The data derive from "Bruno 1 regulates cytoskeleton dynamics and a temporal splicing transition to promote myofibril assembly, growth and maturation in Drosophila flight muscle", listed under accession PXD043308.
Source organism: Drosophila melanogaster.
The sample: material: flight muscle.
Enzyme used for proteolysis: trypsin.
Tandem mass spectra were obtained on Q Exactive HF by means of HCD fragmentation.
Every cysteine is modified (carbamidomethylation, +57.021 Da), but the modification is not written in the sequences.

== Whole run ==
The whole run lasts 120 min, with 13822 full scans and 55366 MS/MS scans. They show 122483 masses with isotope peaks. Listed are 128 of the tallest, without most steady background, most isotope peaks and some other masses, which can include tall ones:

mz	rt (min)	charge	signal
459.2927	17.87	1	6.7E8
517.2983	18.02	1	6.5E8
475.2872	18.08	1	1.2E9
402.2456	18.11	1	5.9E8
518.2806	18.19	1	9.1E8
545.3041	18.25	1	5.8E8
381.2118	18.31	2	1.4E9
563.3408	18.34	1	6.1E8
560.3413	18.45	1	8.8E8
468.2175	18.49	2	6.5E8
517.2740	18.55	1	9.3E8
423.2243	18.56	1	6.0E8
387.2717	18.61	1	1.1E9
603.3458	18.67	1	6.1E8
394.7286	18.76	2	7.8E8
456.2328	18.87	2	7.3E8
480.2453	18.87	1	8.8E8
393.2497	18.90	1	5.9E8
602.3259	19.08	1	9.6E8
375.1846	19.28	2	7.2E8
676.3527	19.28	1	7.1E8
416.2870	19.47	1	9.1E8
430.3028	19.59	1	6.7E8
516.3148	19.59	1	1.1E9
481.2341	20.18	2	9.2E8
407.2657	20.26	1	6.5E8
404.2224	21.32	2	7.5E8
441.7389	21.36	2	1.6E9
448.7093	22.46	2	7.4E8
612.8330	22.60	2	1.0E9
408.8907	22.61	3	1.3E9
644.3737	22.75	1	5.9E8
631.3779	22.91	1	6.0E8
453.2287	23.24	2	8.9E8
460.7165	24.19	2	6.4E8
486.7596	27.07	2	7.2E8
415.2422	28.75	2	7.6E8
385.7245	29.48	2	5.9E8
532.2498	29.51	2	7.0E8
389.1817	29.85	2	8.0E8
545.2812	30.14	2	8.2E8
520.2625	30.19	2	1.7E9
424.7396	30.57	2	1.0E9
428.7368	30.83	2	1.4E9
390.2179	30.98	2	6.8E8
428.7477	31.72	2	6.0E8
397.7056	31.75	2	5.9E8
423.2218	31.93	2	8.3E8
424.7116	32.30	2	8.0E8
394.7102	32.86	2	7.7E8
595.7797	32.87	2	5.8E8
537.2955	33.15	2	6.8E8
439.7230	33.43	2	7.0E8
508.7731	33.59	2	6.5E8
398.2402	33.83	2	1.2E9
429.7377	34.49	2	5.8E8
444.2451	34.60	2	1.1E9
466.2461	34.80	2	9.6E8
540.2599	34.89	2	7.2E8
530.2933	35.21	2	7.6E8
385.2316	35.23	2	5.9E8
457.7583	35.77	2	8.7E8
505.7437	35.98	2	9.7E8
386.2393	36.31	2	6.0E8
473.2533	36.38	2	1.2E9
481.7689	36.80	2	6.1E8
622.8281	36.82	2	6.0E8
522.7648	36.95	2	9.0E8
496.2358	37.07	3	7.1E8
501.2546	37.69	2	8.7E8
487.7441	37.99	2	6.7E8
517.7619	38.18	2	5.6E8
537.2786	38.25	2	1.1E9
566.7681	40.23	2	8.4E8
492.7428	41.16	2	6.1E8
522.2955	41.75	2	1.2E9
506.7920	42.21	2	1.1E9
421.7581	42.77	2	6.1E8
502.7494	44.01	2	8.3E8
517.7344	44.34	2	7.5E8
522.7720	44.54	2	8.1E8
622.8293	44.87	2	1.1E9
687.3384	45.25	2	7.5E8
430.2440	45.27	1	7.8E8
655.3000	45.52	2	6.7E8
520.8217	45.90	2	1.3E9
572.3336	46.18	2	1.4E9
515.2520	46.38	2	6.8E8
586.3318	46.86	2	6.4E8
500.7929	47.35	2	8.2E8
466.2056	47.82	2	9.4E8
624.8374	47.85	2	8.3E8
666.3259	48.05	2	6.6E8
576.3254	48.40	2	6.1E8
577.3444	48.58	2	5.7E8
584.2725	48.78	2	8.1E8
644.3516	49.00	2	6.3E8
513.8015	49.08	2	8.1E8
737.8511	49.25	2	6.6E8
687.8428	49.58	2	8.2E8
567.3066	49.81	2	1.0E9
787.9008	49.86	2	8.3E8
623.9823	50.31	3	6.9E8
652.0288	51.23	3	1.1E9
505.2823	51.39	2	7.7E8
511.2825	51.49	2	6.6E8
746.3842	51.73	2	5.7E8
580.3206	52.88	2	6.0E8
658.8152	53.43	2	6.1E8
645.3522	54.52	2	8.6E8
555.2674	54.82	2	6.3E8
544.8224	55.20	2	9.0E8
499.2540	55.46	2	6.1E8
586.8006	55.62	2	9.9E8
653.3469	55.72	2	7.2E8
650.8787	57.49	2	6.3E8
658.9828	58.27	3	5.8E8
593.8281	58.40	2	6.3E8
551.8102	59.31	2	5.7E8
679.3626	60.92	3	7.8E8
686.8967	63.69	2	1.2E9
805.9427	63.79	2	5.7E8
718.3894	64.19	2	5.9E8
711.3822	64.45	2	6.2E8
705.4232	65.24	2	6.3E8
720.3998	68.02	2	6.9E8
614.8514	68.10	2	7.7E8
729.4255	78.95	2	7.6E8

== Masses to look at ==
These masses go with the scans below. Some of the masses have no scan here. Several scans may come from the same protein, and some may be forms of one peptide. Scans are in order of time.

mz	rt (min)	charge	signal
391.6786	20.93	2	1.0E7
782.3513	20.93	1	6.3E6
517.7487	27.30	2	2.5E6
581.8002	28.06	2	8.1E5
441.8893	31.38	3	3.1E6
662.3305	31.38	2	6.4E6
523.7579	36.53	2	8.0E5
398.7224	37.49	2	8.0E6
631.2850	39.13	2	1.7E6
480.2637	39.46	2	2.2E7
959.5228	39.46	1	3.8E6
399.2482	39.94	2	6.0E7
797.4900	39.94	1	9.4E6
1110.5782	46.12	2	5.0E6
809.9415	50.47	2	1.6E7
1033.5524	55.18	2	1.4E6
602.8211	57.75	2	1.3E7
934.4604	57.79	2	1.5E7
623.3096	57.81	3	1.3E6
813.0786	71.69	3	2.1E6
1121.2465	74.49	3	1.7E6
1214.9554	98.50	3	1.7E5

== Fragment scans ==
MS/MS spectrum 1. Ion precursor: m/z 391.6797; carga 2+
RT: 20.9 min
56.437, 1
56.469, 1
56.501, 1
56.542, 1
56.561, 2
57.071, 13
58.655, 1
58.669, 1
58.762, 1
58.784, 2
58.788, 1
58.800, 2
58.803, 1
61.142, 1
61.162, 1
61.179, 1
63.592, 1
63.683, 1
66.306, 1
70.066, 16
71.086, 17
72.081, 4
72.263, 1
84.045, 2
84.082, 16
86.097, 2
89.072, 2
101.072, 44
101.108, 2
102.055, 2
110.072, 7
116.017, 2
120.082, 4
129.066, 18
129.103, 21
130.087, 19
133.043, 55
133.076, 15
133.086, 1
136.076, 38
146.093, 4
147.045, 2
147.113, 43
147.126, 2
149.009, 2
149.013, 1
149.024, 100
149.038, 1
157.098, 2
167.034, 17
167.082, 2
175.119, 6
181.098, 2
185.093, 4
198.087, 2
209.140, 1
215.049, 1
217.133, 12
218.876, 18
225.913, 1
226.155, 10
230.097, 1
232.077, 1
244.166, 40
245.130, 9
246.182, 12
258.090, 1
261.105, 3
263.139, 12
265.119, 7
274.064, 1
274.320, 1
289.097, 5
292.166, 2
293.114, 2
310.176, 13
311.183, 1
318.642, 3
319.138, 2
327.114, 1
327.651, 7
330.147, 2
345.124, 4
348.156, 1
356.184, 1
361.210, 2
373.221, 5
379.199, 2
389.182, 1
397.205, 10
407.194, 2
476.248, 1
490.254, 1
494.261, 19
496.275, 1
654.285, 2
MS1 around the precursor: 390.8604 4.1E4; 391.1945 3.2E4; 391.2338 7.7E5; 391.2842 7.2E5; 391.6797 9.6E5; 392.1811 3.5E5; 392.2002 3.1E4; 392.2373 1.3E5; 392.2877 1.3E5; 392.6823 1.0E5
Top candidate: GACPSYK
Reliability: 99%
Peak annotations: 147.113 [y1], 310.176 [y2], 397.205 [y3], 494.261 [y4], 654.285 [y5], 327.651 [y5^2], 129.066 [b2], 289.097 [b3], 129.103 [y1-H2O], 130.087 [y1-NH3], 292.166 [y2-H2O], 379.199 [y3-H2O], 476.248 [y4-H2O], 318.642 [y5-H2O^2], 319.138 [y5-NH3^2], 101.072 [a2], 261.105 [a3], 327.114 [int CPS-H2O], 330.147 [int PSY-H2O], 345.124 [int CPS], 348.156 [int PSY], 70.066 [P immonium], 84.082 [K-NH3 immonium], 101.108 [K immonium], 133.043 [C(cam) immonium], 136.076 [Y immonium]

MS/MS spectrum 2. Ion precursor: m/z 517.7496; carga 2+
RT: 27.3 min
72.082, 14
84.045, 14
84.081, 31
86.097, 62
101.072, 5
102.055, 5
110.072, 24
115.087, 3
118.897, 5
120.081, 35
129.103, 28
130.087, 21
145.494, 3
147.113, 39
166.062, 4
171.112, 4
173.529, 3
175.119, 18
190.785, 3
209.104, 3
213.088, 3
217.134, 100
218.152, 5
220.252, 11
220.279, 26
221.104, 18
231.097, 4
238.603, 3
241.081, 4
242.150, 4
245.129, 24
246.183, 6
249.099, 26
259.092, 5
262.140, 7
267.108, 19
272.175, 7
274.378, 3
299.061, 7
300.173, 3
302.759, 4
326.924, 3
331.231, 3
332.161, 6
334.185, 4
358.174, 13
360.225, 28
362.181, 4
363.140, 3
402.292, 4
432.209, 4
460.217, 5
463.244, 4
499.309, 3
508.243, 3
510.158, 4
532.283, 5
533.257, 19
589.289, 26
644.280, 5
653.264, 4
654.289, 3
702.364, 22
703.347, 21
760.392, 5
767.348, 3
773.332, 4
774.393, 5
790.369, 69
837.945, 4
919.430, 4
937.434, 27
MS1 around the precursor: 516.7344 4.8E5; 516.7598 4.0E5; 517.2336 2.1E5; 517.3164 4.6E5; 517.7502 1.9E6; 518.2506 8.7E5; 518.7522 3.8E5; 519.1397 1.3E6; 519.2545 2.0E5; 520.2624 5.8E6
Top candidate: PFSNGGDGGVK
Reliability: 99%
Peak annotations: 147.113 [y1], 246.183 [y2], 360.225 [y4], 532.283 [y6], 589.289 [y7], 703.347 [y8], 790.369 [y9], 937.434 [y10], 245.129 [b2], 332.161 [b3], 129.103 [y1-H2O], 130.087 [y1-NH3], 773.332 [y9-NH3], 919.430 [y10-H2O], 460.217 [y10-H2O^2], 217.134 [a2], 72.082 [V immonium], 84.081 [K-NH3 immonium], 120.081 [F immonium]

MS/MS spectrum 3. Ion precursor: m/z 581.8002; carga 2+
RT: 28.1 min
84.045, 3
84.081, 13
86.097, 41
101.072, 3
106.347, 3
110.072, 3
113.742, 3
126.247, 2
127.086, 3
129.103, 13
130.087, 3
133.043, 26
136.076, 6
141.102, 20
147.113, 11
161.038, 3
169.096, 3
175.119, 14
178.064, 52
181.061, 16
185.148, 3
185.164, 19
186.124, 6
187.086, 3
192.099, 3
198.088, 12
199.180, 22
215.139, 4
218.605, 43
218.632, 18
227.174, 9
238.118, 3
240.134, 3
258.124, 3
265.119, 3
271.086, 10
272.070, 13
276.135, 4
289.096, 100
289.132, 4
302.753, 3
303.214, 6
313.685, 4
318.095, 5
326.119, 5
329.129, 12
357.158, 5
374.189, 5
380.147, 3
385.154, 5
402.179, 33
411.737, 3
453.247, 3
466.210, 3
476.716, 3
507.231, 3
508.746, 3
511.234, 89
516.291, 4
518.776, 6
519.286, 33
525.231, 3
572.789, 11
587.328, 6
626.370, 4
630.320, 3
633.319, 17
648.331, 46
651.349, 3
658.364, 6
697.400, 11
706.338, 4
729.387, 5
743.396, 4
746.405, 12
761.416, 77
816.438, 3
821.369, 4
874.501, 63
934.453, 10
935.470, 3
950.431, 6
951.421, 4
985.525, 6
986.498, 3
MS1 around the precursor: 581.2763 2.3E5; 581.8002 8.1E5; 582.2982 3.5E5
Top candidate: CQILESERK
Reliability: 99%
Peak annotations: 147.113 [y1], 303.214 [y2], 519.286 [y4], 648.331 [y5], 761.416 [y6], 874.501 [y7], 289.096 [b2], 402.179 [b3], 508.746 [b8^2], 129.103 [y1-H2O], 130.087 [y1-NH3], 630.320 [y5-H2O], 743.396 [y6-H2O], 985.525 [y8-NH3], 271.086 [b2-H2O], 272.070 [b2-NH3], 385.154 [b3-NH3], 133.043 [a1], 374.189 [a3], 572.789 [prec-H2O^2], 199.180 [int IL-CO], 227.174 [int IL], 84.045 [E-H2O immonium], 84.081 [K-NH3 immonium], 86.097 [L/I immonium], 101.072 [Q immonium]

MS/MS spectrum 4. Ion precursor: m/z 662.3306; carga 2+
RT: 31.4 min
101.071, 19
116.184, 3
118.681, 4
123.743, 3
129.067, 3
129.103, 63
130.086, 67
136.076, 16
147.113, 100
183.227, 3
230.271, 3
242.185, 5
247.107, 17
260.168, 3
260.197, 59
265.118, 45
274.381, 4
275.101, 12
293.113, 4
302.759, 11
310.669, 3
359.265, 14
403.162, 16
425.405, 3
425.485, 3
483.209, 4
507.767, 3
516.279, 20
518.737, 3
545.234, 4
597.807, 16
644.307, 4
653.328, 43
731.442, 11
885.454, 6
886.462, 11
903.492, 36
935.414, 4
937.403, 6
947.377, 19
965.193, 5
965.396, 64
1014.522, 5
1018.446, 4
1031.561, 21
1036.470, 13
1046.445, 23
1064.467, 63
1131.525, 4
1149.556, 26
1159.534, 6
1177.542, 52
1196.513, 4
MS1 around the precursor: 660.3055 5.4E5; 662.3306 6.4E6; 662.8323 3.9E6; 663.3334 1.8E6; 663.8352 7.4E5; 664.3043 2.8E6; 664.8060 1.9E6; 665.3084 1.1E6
Top candidate: EYQGDRSEVLK
Reliability: 99%
Peak annotations: 147.113 [y1], 260.197 [y2], 359.265 [y3], 731.442 [y6], 903.492 [y8], 1031.561 [y9], 516.279 [y9^2], 597.807 [y10^2], 293.113 [b2], 965.396 [b8], 1064.467 [b9], 1177.542 [b10], 129.103 [y1-H2O], 130.086 [y1-NH3], 242.185 [y2-H2O], 886.462 [y8-NH3], 1014.522 [y9-NH3], 507.767 [y9-NH3^2], 275.101 [b2-H2O], 403.162 [b3-H2O], 947.377 [b8-H2O], 1046.445 [b9-H2O], 1159.534 [b10-H2O], 265.118 [a2], 937.403 [a8], 1036.470 [a9], 1149.556 [a10], 653.328 [prec-H2O^2], 101.071 [Q immonium], 136.076 [Y immonium]

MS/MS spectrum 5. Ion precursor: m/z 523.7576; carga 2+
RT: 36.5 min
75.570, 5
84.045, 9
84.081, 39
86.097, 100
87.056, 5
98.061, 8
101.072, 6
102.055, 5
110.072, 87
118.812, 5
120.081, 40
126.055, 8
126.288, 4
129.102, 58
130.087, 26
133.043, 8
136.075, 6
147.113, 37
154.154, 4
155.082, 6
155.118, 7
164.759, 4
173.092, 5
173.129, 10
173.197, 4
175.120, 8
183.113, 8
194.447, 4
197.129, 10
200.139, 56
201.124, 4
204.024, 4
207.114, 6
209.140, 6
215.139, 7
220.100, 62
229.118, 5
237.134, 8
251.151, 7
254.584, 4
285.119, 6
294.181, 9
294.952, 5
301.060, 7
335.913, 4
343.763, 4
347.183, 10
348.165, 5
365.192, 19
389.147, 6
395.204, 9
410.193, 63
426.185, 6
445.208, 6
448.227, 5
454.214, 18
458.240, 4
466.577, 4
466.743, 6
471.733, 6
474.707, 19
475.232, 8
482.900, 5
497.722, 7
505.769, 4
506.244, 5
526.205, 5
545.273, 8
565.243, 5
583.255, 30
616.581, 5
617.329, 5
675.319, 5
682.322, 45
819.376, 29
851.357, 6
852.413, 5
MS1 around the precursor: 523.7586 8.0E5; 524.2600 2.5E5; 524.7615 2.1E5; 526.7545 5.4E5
Top candidate: NLHVECFK
Reliability: 99%
Peak annotations: 147.113 [y1], 294.181 [y2], 454.214 [y3], 583.255 [y4], 682.322 [y5], 819.376 [y6], 410.193 [y6^2], 466.743 [y7^2], 365.192 [b3], 129.102 [y1-H2O], 130.087 [y1-NH3], 565.243 [y4-H2O], 347.183 [b3-H2O], 348.165 [b3-NH3], 87.056 [a1], 200.139 [a2], 201.124 [int VE-CO], 209.140 [int HV-CO], 229.118 [int VE], 237.134 [int HV], 251.151 [int LH], 389.147 [int VEC], 526.205 [int HVEC], 84.045 [E-H2O immonium], 84.081 [K-NH3 immonium], 86.097 [L/I immonium], 102.055 [E immonium], 110.072 [H immonium], 120.081 [F immonium], 133.043 [C(cam) immonium]

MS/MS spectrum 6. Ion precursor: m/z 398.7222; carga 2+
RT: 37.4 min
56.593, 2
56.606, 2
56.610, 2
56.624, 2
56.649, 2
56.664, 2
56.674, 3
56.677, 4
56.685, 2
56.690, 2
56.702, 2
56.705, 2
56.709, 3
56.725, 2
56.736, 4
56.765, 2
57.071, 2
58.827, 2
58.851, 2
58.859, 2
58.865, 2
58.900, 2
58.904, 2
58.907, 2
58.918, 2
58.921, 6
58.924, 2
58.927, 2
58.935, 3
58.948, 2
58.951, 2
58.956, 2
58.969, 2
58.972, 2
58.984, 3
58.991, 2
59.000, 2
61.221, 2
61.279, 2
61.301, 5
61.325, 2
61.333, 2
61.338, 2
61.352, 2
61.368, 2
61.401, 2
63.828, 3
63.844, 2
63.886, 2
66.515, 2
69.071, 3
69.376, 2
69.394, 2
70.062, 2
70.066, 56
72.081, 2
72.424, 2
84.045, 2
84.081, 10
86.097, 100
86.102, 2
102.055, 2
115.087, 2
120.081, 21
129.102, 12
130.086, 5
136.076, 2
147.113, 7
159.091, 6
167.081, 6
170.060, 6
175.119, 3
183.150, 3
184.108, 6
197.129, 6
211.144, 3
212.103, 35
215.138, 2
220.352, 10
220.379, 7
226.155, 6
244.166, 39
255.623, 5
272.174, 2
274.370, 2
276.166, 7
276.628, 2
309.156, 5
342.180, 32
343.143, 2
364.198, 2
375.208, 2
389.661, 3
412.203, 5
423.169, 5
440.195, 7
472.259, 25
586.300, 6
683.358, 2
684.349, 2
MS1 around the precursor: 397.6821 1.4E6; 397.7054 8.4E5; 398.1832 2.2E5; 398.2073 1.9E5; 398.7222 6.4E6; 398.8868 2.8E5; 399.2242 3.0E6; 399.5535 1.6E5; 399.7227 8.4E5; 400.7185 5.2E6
Top candidate: IPNPMPK
Reliability: 99%
Peak annotations: 147.113 [y1], 244.166 [y2], 375.208 [y3], 472.259 [y4], 586.300 [y5], 683.358 [y6], 342.180 [y6^2], 211.144 [b2], 129.102 [y1-H2O], 130.086 [y1-NH3], 226.155 [y2-H2O], 183.150 [a2], 184.108 [int PN-CO], 212.103 [int PN], 309.156 [int PNP], 343.143 [int NPM], 440.195 [int PNPM], 70.066 [P immonium], 84.081 [K-NH3 immonium], 86.097 [L/I immonium]

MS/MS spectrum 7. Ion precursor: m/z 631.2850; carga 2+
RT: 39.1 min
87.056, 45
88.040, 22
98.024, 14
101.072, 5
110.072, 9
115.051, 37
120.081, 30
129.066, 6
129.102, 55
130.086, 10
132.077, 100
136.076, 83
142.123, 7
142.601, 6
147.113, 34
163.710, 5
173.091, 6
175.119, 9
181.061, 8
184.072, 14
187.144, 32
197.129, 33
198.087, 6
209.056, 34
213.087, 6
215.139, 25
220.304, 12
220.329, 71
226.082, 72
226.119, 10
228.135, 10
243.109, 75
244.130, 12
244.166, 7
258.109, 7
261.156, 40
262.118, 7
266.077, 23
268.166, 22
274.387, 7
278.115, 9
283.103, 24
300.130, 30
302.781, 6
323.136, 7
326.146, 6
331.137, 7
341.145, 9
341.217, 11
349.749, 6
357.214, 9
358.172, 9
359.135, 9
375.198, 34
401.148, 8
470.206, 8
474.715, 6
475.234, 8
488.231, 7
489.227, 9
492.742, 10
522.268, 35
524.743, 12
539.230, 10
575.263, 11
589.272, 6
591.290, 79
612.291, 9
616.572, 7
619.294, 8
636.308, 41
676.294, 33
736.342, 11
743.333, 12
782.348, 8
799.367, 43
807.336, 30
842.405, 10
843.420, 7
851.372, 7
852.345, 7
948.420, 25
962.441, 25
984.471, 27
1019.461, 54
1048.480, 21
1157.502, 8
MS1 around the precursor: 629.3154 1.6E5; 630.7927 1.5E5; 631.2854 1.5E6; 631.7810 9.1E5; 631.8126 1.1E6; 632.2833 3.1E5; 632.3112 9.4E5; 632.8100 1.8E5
Top candidate: NQGYYNFNNK
Reliability: 99%
Peak annotations: 147.113 [y1], 261.156 [y2], 375.198 [y3], 522.268 [y4], 636.308 [y5], 799.367 [y6], 962.441 [y7], 1019.461 [y8], 243.109 [b2], 300.130 [b3], 129.102 [y1-H2O], 130.086 [y1-NH3], 244.130 [y2-NH3], 358.172 [y3-NH3], 619.294 [y5-NH3], 782.348 [y6-NH3], 226.082 [b2-NH3], 283.103 [b3-NH3], 87.056 [a1], 101.072 [Q immonium], 120.081 [F immonium], 136.076 [Y immonium]
Apparently also in the isolation window: ITAAVMHMGGM[Oxidation]K, charge 2, m/z 631.81; its peaks: 215.139 [b2], 357.214 [b4], 539.230 [y5], 676.294 [y6], 807.336 [y7], 1048.480 [y10]

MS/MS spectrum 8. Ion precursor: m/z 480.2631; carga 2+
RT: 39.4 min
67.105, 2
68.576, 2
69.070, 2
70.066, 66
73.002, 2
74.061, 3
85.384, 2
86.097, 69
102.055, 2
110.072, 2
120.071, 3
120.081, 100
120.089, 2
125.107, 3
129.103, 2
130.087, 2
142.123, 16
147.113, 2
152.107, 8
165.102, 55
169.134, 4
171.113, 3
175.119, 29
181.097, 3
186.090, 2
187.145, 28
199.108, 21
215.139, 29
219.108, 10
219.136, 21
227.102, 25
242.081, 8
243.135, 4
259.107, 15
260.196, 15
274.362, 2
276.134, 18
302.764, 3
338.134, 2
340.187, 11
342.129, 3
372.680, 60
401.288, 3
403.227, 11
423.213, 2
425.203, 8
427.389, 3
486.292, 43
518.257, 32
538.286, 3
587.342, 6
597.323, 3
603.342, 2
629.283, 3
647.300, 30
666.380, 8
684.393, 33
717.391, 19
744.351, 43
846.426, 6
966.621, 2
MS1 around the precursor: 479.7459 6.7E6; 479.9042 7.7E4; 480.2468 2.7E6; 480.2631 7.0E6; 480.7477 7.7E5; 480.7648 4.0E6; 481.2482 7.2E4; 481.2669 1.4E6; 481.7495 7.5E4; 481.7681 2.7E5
Top candidate: FQPTPEIK
Reliability: 98%
Peak annotations: 147.113 [y1], 260.196 [y2], 486.292 [y4], 587.342 [y5], 684.393 [y6], 276.134 [b2], 129.103 [y1-H2O], 130.087 [y1-NH3], 666.380 [y6-H2O], 259.107 [b2-NH3], 171.113 [int PT-CO], 181.097 [int PT-H2O], 199.108 [int PT], 227.102 [int PE], 243.135 [int EI], 340.187 [int PEI], 425.203 [int PTPE], 538.286 [int PTPEI], 70.066 [P immonium], 74.061 [T immonium], 86.097 [L/I immonium], 102.055 [E immonium], 120.081 [F immonium]
Apparently also in the isolation window: LTPEDIDR, charge 2, m/z 479.75; its peaks: 175.119 [y1], 215.139 [b2], 403.227 [y3], 518.257 [y4], 647.300 [y5], 744.351 [y6]

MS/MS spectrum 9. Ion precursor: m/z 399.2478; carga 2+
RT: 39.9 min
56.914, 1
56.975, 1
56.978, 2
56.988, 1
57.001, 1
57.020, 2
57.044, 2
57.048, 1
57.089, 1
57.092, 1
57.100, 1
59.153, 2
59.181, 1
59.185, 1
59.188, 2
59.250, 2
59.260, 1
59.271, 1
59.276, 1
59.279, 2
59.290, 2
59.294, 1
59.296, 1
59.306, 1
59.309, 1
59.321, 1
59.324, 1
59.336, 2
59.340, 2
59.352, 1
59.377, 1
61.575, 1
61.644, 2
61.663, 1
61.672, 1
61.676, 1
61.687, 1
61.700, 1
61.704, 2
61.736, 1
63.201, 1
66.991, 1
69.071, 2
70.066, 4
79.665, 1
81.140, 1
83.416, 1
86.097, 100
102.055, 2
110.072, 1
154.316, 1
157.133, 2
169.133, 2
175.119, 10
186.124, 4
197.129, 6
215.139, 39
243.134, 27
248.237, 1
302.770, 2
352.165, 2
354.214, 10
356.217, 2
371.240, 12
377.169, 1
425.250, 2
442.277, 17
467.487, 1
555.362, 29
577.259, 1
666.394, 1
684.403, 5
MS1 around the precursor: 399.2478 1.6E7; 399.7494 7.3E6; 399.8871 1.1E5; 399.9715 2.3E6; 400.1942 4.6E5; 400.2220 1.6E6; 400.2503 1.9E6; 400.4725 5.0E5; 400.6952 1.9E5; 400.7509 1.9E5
Top candidate: IEIAPVR
Reliability: 99%
Peak annotations: 175.119 [y1], 371.240 [y3], 442.277 [y4], 555.362 [y5], 684.403 [y6], 243.134 [b2], 356.217 [b3], 354.214 [y3-NH3], 425.250 [y4-NH3], 666.394 [y6-H2O], 215.139 [a2], 169.133 [int PV-CO], 197.129 [int PV], 70.066 [P immonium], 86.097 [L/I immonium], 102.055 [E immonium]

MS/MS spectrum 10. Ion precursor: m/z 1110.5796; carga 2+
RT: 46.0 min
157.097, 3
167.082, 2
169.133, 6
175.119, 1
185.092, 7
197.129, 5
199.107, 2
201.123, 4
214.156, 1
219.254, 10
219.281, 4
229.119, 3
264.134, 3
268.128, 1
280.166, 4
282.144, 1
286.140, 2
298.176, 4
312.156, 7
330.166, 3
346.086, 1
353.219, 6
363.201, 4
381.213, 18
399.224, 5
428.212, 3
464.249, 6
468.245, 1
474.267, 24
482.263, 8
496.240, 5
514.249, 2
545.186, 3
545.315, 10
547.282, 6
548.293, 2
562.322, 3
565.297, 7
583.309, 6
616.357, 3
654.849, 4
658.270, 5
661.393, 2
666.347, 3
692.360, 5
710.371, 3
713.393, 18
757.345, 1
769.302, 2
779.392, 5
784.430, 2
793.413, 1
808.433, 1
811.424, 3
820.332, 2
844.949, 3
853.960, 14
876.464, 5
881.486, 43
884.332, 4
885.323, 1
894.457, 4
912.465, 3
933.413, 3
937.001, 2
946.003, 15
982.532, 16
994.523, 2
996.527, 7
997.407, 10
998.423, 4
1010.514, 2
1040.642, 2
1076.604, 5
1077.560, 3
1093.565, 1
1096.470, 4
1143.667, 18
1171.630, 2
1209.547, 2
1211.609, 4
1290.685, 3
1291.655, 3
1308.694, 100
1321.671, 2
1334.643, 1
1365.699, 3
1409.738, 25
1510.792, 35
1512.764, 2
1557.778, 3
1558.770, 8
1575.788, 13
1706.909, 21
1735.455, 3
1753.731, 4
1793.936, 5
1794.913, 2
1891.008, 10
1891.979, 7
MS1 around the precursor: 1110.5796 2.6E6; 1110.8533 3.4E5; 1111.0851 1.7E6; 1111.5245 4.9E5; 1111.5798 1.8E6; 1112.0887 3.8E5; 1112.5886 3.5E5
Top candidate: EVTPSPVTTPTQTPAPAAPTTR
Reliability: 99%
Peak annotations: 175.119 [y1], 474.267 [y4], 713.393 [y7], 784.430 [y8], 881.486 [y9], 982.532 [y10], 1308.694 [y13], 654.849 [y13^2], 1409.738 [y14], 1510.792 [y15], 1706.909 [y17], 853.960 [y17^2], 1793.936 [y18], 1891.008 [y19], 946.003 [y19^2], 996.527 [y20^2], 229.119 [b2], 330.166 [b3], 514.249 [b5], 710.371 [b7], 811.424 [b8], 912.465 [b9], 1093.565 [y11-NH3], 547.282 [y11-NH3^2], 1290.685 [y13-H2O], 1291.655 [y13-NH3], 844.949 [y17-H2O^2], 937.001 [y19-H2O^2], 312.156 [b3-H2O], 496.240 [b5-H2O], 692.360 [b7-H2O], 793.413 [b8-H2O], 894.457 [b9-H2O], 1321.671 [b13-H2O], 201.123 [a2], 157.097 [int PS-CO], 167.082 [int PS-H2O], 169.133 [int PV-CO], 185.092 [int PS], 197.129 [int PV], 199.107 [int TP], 264.134 [int PSP-H2O], 268.128 [int TPS-H2O], 280.166 [int VTP-H2O], 282.144 [int PSP], 286.140 [int TPS], 298.176 [int VTP], 381.213 [int PSPV], 399.224 [int PVTT], 428.212 [int TPTQ], 482.263 [int PSPVT], 583.309 [int PSPVTT]

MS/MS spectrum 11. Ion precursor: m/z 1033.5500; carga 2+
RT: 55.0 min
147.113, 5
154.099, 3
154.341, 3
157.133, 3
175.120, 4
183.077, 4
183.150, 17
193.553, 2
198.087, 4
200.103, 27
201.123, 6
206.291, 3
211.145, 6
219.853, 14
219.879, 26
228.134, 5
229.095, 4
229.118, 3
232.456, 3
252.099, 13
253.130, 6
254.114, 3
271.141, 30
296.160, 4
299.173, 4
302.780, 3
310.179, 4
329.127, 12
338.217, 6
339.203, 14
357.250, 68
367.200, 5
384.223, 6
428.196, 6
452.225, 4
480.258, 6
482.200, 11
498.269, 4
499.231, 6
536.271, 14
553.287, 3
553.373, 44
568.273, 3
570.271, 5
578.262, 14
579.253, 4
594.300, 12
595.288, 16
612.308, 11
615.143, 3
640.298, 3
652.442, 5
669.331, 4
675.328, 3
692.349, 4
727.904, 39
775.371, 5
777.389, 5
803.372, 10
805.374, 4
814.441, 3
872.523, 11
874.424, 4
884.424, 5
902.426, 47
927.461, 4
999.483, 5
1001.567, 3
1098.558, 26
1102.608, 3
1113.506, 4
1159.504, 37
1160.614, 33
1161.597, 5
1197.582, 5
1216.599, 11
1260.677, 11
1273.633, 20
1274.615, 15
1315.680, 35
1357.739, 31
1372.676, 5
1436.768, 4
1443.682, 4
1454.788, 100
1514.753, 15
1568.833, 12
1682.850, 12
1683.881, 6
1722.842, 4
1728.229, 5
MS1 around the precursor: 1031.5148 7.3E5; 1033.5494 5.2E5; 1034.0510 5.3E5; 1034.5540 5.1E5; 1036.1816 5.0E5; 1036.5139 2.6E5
Top candidate: QAAINNPPTGTEGYVPVPIK
Reliability: 99%
Peak annotations: 147.113 [y1], 357.250 [y3], 553.373 [y5], 652.442 [y6], 872.523 [y8], 1001.567 [y9], 1102.608 [y10], 1260.677 [y12], 1357.739 [y13], 1454.788 [y14], 727.904 [y14^2], 1568.833 [y15], 1682.850 [y16], 200.103 [b2], 271.141 [b3], 384.223 [b4], 498.269 [b5], 612.308 [b6], 1436.768 [y14-H2O], 183.077 [b2-NH3], 253.130 [b3-H2O], 254.114 [b3-NH3], 367.200 [b4-NH3], 480.258 [b5-H2O], 594.300 [b6-H2O], 595.288 [b6-NH3], 692.349 [b7-NH3], 183.150 [int PI-CO], 211.145 [int PI], 228.134 [int IN], 229.095 [int NN], 296.160 [int PPT], 299.173 [int AIN]

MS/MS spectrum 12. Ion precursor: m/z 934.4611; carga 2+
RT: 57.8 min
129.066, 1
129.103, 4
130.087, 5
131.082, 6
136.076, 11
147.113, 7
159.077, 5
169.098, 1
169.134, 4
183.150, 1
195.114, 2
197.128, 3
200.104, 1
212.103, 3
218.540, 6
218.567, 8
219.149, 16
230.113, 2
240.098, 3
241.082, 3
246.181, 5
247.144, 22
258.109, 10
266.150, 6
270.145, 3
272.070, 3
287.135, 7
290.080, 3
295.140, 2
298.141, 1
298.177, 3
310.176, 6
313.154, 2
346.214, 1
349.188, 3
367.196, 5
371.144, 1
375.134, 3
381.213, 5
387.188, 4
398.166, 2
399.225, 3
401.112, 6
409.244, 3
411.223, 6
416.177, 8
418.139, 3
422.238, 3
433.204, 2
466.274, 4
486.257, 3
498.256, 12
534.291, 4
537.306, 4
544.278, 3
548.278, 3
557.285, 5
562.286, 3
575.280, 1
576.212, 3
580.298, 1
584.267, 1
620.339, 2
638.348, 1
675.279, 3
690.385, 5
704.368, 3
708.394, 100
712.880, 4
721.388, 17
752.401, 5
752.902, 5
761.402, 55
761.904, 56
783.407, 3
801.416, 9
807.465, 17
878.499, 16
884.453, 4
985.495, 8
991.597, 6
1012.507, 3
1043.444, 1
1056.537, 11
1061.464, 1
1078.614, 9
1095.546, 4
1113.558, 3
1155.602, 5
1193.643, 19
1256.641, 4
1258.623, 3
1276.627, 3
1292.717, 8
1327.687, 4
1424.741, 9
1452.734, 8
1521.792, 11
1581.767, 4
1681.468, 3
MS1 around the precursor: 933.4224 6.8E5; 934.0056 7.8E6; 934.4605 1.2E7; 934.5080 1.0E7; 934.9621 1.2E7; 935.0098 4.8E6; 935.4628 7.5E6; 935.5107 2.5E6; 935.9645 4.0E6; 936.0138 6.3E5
Top candidate: SAQECVDSLAVPLSTYK
Reliability: 99%
Peak annotations: 147.113 [y1], 310.176 [y2], 411.223 [y3], 498.256 [y4], 708.394 [y6], 807.465 [y7], 878.499 [y8], 991.597 [y9], 1078.614 [y10], 1193.643 [y11], 1292.717 [y12], 1452.734 [y13], 1581.767 [y14], 159.077 [b2], 287.135 [b3], 416.177 [b4], 576.212 [b5], 675.279 [b6], 1061.464 [b10], 129.103 [y1-H2O], 130.087 [y1-NH3], 690.385 [y6-H2O], 638.348 [y12-NH3^2], 398.166 [b4-H2O], 1043.444 [b10-H2O], 131.082 [a2], 298.177 [int PLS], 375.134 [int CVD], 387.188 [int DSLA], 399.225 [int PLST], 418.139 [int QEC], 562.286 [int PLSTY], 136.076 [Y immonium]
Apparently also in the isolation window: VFVPPATVATYPNTYVK, charge 2, m/z 934.01; its peaks: 246.181 [y2], 247.144 [b2], 346.214 [b3], 409.244 [y3], 721.388 [y6], 884.453 [y7], 985.495 [y8], 1056.537 [y9], 1155.602 [y10], 1327.687 [y12], 1424.741 [y13], 1521.792 [y14]

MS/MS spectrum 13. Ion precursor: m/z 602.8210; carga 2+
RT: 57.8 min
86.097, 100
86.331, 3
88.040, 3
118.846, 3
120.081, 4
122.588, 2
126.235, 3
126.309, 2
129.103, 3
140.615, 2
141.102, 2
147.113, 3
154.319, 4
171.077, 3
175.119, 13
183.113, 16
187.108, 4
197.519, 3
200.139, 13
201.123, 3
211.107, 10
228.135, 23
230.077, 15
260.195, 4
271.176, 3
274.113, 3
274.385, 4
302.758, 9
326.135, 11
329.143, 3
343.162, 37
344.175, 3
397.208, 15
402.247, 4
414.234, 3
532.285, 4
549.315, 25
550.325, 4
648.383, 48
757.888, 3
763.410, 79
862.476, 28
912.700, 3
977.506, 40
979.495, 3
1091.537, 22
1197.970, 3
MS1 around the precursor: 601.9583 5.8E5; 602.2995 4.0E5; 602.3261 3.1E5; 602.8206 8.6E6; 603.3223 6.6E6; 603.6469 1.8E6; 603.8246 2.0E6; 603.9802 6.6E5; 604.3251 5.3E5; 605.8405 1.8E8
Top candidate: INDVDVFNLR
Reliability: 99%
Peak annotations: 175.119 [y1], 402.247 [y3], 549.315 [y4], 648.383 [y5], 763.410 [y6], 862.476 [y7], 977.506 [y8], 228.135 [b2], 343.162 [b3], 271.176 [y2-NH3], 532.285 [y4-NH3], 211.107 [b2-NH3], 326.135 [b3-NH3], 200.139 [a2], 230.077 [int ND], 329.143 [int NDV], 86.097 [L/I immonium], 88.040 [D immonium], 120.081 [F immonium]

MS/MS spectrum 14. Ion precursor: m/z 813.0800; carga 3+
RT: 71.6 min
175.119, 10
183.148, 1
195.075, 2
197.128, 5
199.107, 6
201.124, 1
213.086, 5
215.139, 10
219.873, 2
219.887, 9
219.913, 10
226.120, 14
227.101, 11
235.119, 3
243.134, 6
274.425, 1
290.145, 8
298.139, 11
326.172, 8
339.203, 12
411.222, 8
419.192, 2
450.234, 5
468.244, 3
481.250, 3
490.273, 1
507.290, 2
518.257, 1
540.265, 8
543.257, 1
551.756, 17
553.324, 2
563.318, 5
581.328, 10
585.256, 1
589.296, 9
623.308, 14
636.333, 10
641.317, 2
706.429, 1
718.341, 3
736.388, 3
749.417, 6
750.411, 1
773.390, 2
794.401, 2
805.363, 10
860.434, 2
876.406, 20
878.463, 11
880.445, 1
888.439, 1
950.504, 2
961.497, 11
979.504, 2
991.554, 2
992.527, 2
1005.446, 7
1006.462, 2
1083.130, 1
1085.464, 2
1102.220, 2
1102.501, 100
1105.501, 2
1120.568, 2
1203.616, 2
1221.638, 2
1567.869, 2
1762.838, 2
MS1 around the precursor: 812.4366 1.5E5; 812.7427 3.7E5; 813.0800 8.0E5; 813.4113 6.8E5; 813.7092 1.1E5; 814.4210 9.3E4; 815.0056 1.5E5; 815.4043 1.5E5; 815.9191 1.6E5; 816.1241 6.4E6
Top candidate: ELPQLPAELETIPEASEAVEDR at M+1
Reliability: 99%
Peak annotations: 175.119 [y1], 290.145 [y2], 419.192 [y3], 518.257 [y4], 589.296 [y5], 718.341 [y6], 805.363 [y7], 876.406 [y8], 1005.446 [y9], 1102.501 [y10], 551.756 [y10^2], 243.134 [b2], 468.244 [b4], 581.328 [b5], 749.417 [b7], 878.463 [b8], 991.554 [b9], 1221.638 [b11], 1085.464 [y10-NH3], 450.234 [b4-H2O], 563.318 [b5-H2O], 1203.616 [b11-H2O], 215.139 [a2], 199.107 [int PE-CO], 226.120 [int PQ], 227.101 [int PE], 298.139 [int PAE], 339.203 [int LPQ], 411.222 [int LPAE], 507.290 [int PQLPA], 540.265 [int PAELE], 585.256 [int PEASEA], 636.333 [int PQLPAE], 641.317 [int PAELET]

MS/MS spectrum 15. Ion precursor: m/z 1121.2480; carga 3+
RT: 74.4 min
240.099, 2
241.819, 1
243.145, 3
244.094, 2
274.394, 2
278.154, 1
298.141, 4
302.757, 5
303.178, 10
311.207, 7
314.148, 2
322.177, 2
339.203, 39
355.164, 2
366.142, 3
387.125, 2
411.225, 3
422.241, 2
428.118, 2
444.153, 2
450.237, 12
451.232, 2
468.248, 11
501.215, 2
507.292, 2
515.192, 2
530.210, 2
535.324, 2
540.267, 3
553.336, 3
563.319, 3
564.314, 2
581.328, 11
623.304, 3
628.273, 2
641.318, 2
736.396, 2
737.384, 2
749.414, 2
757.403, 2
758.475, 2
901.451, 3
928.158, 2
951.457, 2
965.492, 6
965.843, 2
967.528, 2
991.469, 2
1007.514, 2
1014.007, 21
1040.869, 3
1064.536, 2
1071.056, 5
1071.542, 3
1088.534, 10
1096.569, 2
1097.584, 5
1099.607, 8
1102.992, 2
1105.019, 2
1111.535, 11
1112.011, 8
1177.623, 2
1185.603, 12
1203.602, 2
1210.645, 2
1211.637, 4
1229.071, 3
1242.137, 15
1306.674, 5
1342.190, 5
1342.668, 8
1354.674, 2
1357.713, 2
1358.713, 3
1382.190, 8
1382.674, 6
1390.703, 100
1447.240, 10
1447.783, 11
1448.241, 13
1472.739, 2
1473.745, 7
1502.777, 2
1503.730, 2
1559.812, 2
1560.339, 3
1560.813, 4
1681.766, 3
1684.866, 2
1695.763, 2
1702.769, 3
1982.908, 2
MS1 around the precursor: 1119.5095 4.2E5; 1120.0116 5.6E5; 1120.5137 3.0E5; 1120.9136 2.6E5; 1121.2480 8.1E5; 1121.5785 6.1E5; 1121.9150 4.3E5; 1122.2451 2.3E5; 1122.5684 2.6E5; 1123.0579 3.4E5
Top candidate: ELPQLPAELETIPEASEAVEDREGLVIEQR at M+1
Reliability: 90%
Peak annotations: 303.178 [y2], 1099.607 [y9], 757.403 [y13^2], 965.492 [y17^2], 1014.007 [y18^2], 1185.603 [y21^2], 1242.137 [y22^2], 1306.674 [y23^2], 1342.190 [y24^2], 1390.703 [y25^2], 1447.240 [y26^2], 1559.812 [y28^2], 468.248 [b4], 581.328 [b5], 749.414 [b7], 1560.813 [b14], 1382.190 [y25-NH3^2], 1502.777 [y27-NH3^2], 322.177 [b3-H2O], 450.237 [b4-H2O], 563.319 [b5-H2O], 564.314 [b5-NH3], 1203.602 [b11-H2O], 553.336 [a5], 298.141 [int PAE], 339.203 [int LPQ], 411.225 [int LPAE], 507.292 [int PQLPA], 540.267 [int PAELE], 641.318 [int PAELET]

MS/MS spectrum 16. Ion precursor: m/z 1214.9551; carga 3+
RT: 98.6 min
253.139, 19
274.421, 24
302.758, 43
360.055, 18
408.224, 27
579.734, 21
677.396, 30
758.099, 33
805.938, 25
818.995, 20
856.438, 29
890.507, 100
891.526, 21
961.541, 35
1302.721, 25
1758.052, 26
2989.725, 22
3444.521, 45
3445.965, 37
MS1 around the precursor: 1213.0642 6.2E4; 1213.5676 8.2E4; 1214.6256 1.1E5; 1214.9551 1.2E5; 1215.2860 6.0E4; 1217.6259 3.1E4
Top candidate: QYNTPVGIYSDESIAETLSAQAEVLAGGVLGVNFK at M+2
Reliability: 55%
Peak annotations: 408.224 [y3], 677.396 [y6], 890.507 [y9], 961.541 [y10]

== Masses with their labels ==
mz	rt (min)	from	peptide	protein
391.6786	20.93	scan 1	GACPSYK	Zasp52
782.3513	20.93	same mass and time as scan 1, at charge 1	GACPSYK	Zasp52
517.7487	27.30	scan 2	PFSNGGDGGVK	Zasp52
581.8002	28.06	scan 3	CQILESERK	Zasp52
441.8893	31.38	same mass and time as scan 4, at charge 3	EYQGDRSEVLK	Zasp52
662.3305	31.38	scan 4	EYQGDRSEVLK	Zasp52
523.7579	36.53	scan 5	NLHVECFK	Zasp52
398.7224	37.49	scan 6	IPNPMPK	Zasp52
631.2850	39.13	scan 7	NQGYYNFNNK	Zasp52
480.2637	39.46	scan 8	FQPTPEIK	Zasp52
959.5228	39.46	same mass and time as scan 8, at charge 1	FQPTPEIK	Zasp52
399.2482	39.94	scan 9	IEIAPVR	Zasp52
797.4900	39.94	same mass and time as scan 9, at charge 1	IEIAPVR	Zasp52
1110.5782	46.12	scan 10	EVTPSPVTTPTQTPAPAAPTTR	Zasp52
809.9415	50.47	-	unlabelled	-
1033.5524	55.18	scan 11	QAAINNPPTGTEGYVPVPIK	Zasp52
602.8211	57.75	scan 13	INDVDVFNLR	Zasp52
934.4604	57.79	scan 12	SAQECVDSLAVPLSTYK	Zasp52
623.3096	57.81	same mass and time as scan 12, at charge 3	SAQECVDSLAVPLSTYK	Zasp52
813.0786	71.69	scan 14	ELPQLPAELETIPEASEAVEDR at M+1	Zasp52
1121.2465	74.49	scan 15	ELPQLPAELETIPEASEAVEDREGLVIEQR at M+1	Zasp52
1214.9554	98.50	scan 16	QYNTPVGIYSDESIAETLSAQAEVLAGGVLGVNFK at M+2 (uncertain)	Zasp52, if the peptide is right

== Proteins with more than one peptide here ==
- Scans 1, 2, 3, 4, 5, 6, 7, 8, 9, 10, 11, 12, 13, 14 and 15: 15 peptides of PDZ and LIM domain protein Zasp (Zasp52, A1ZA47). These scans cover residues 58-67, 139-149, 194-204, 300-307, 317-326, 335-354, 495-501, 737-753, 760-781, 793-846 and 853-859 of its 2194 residues. Scan 16 may belong here too.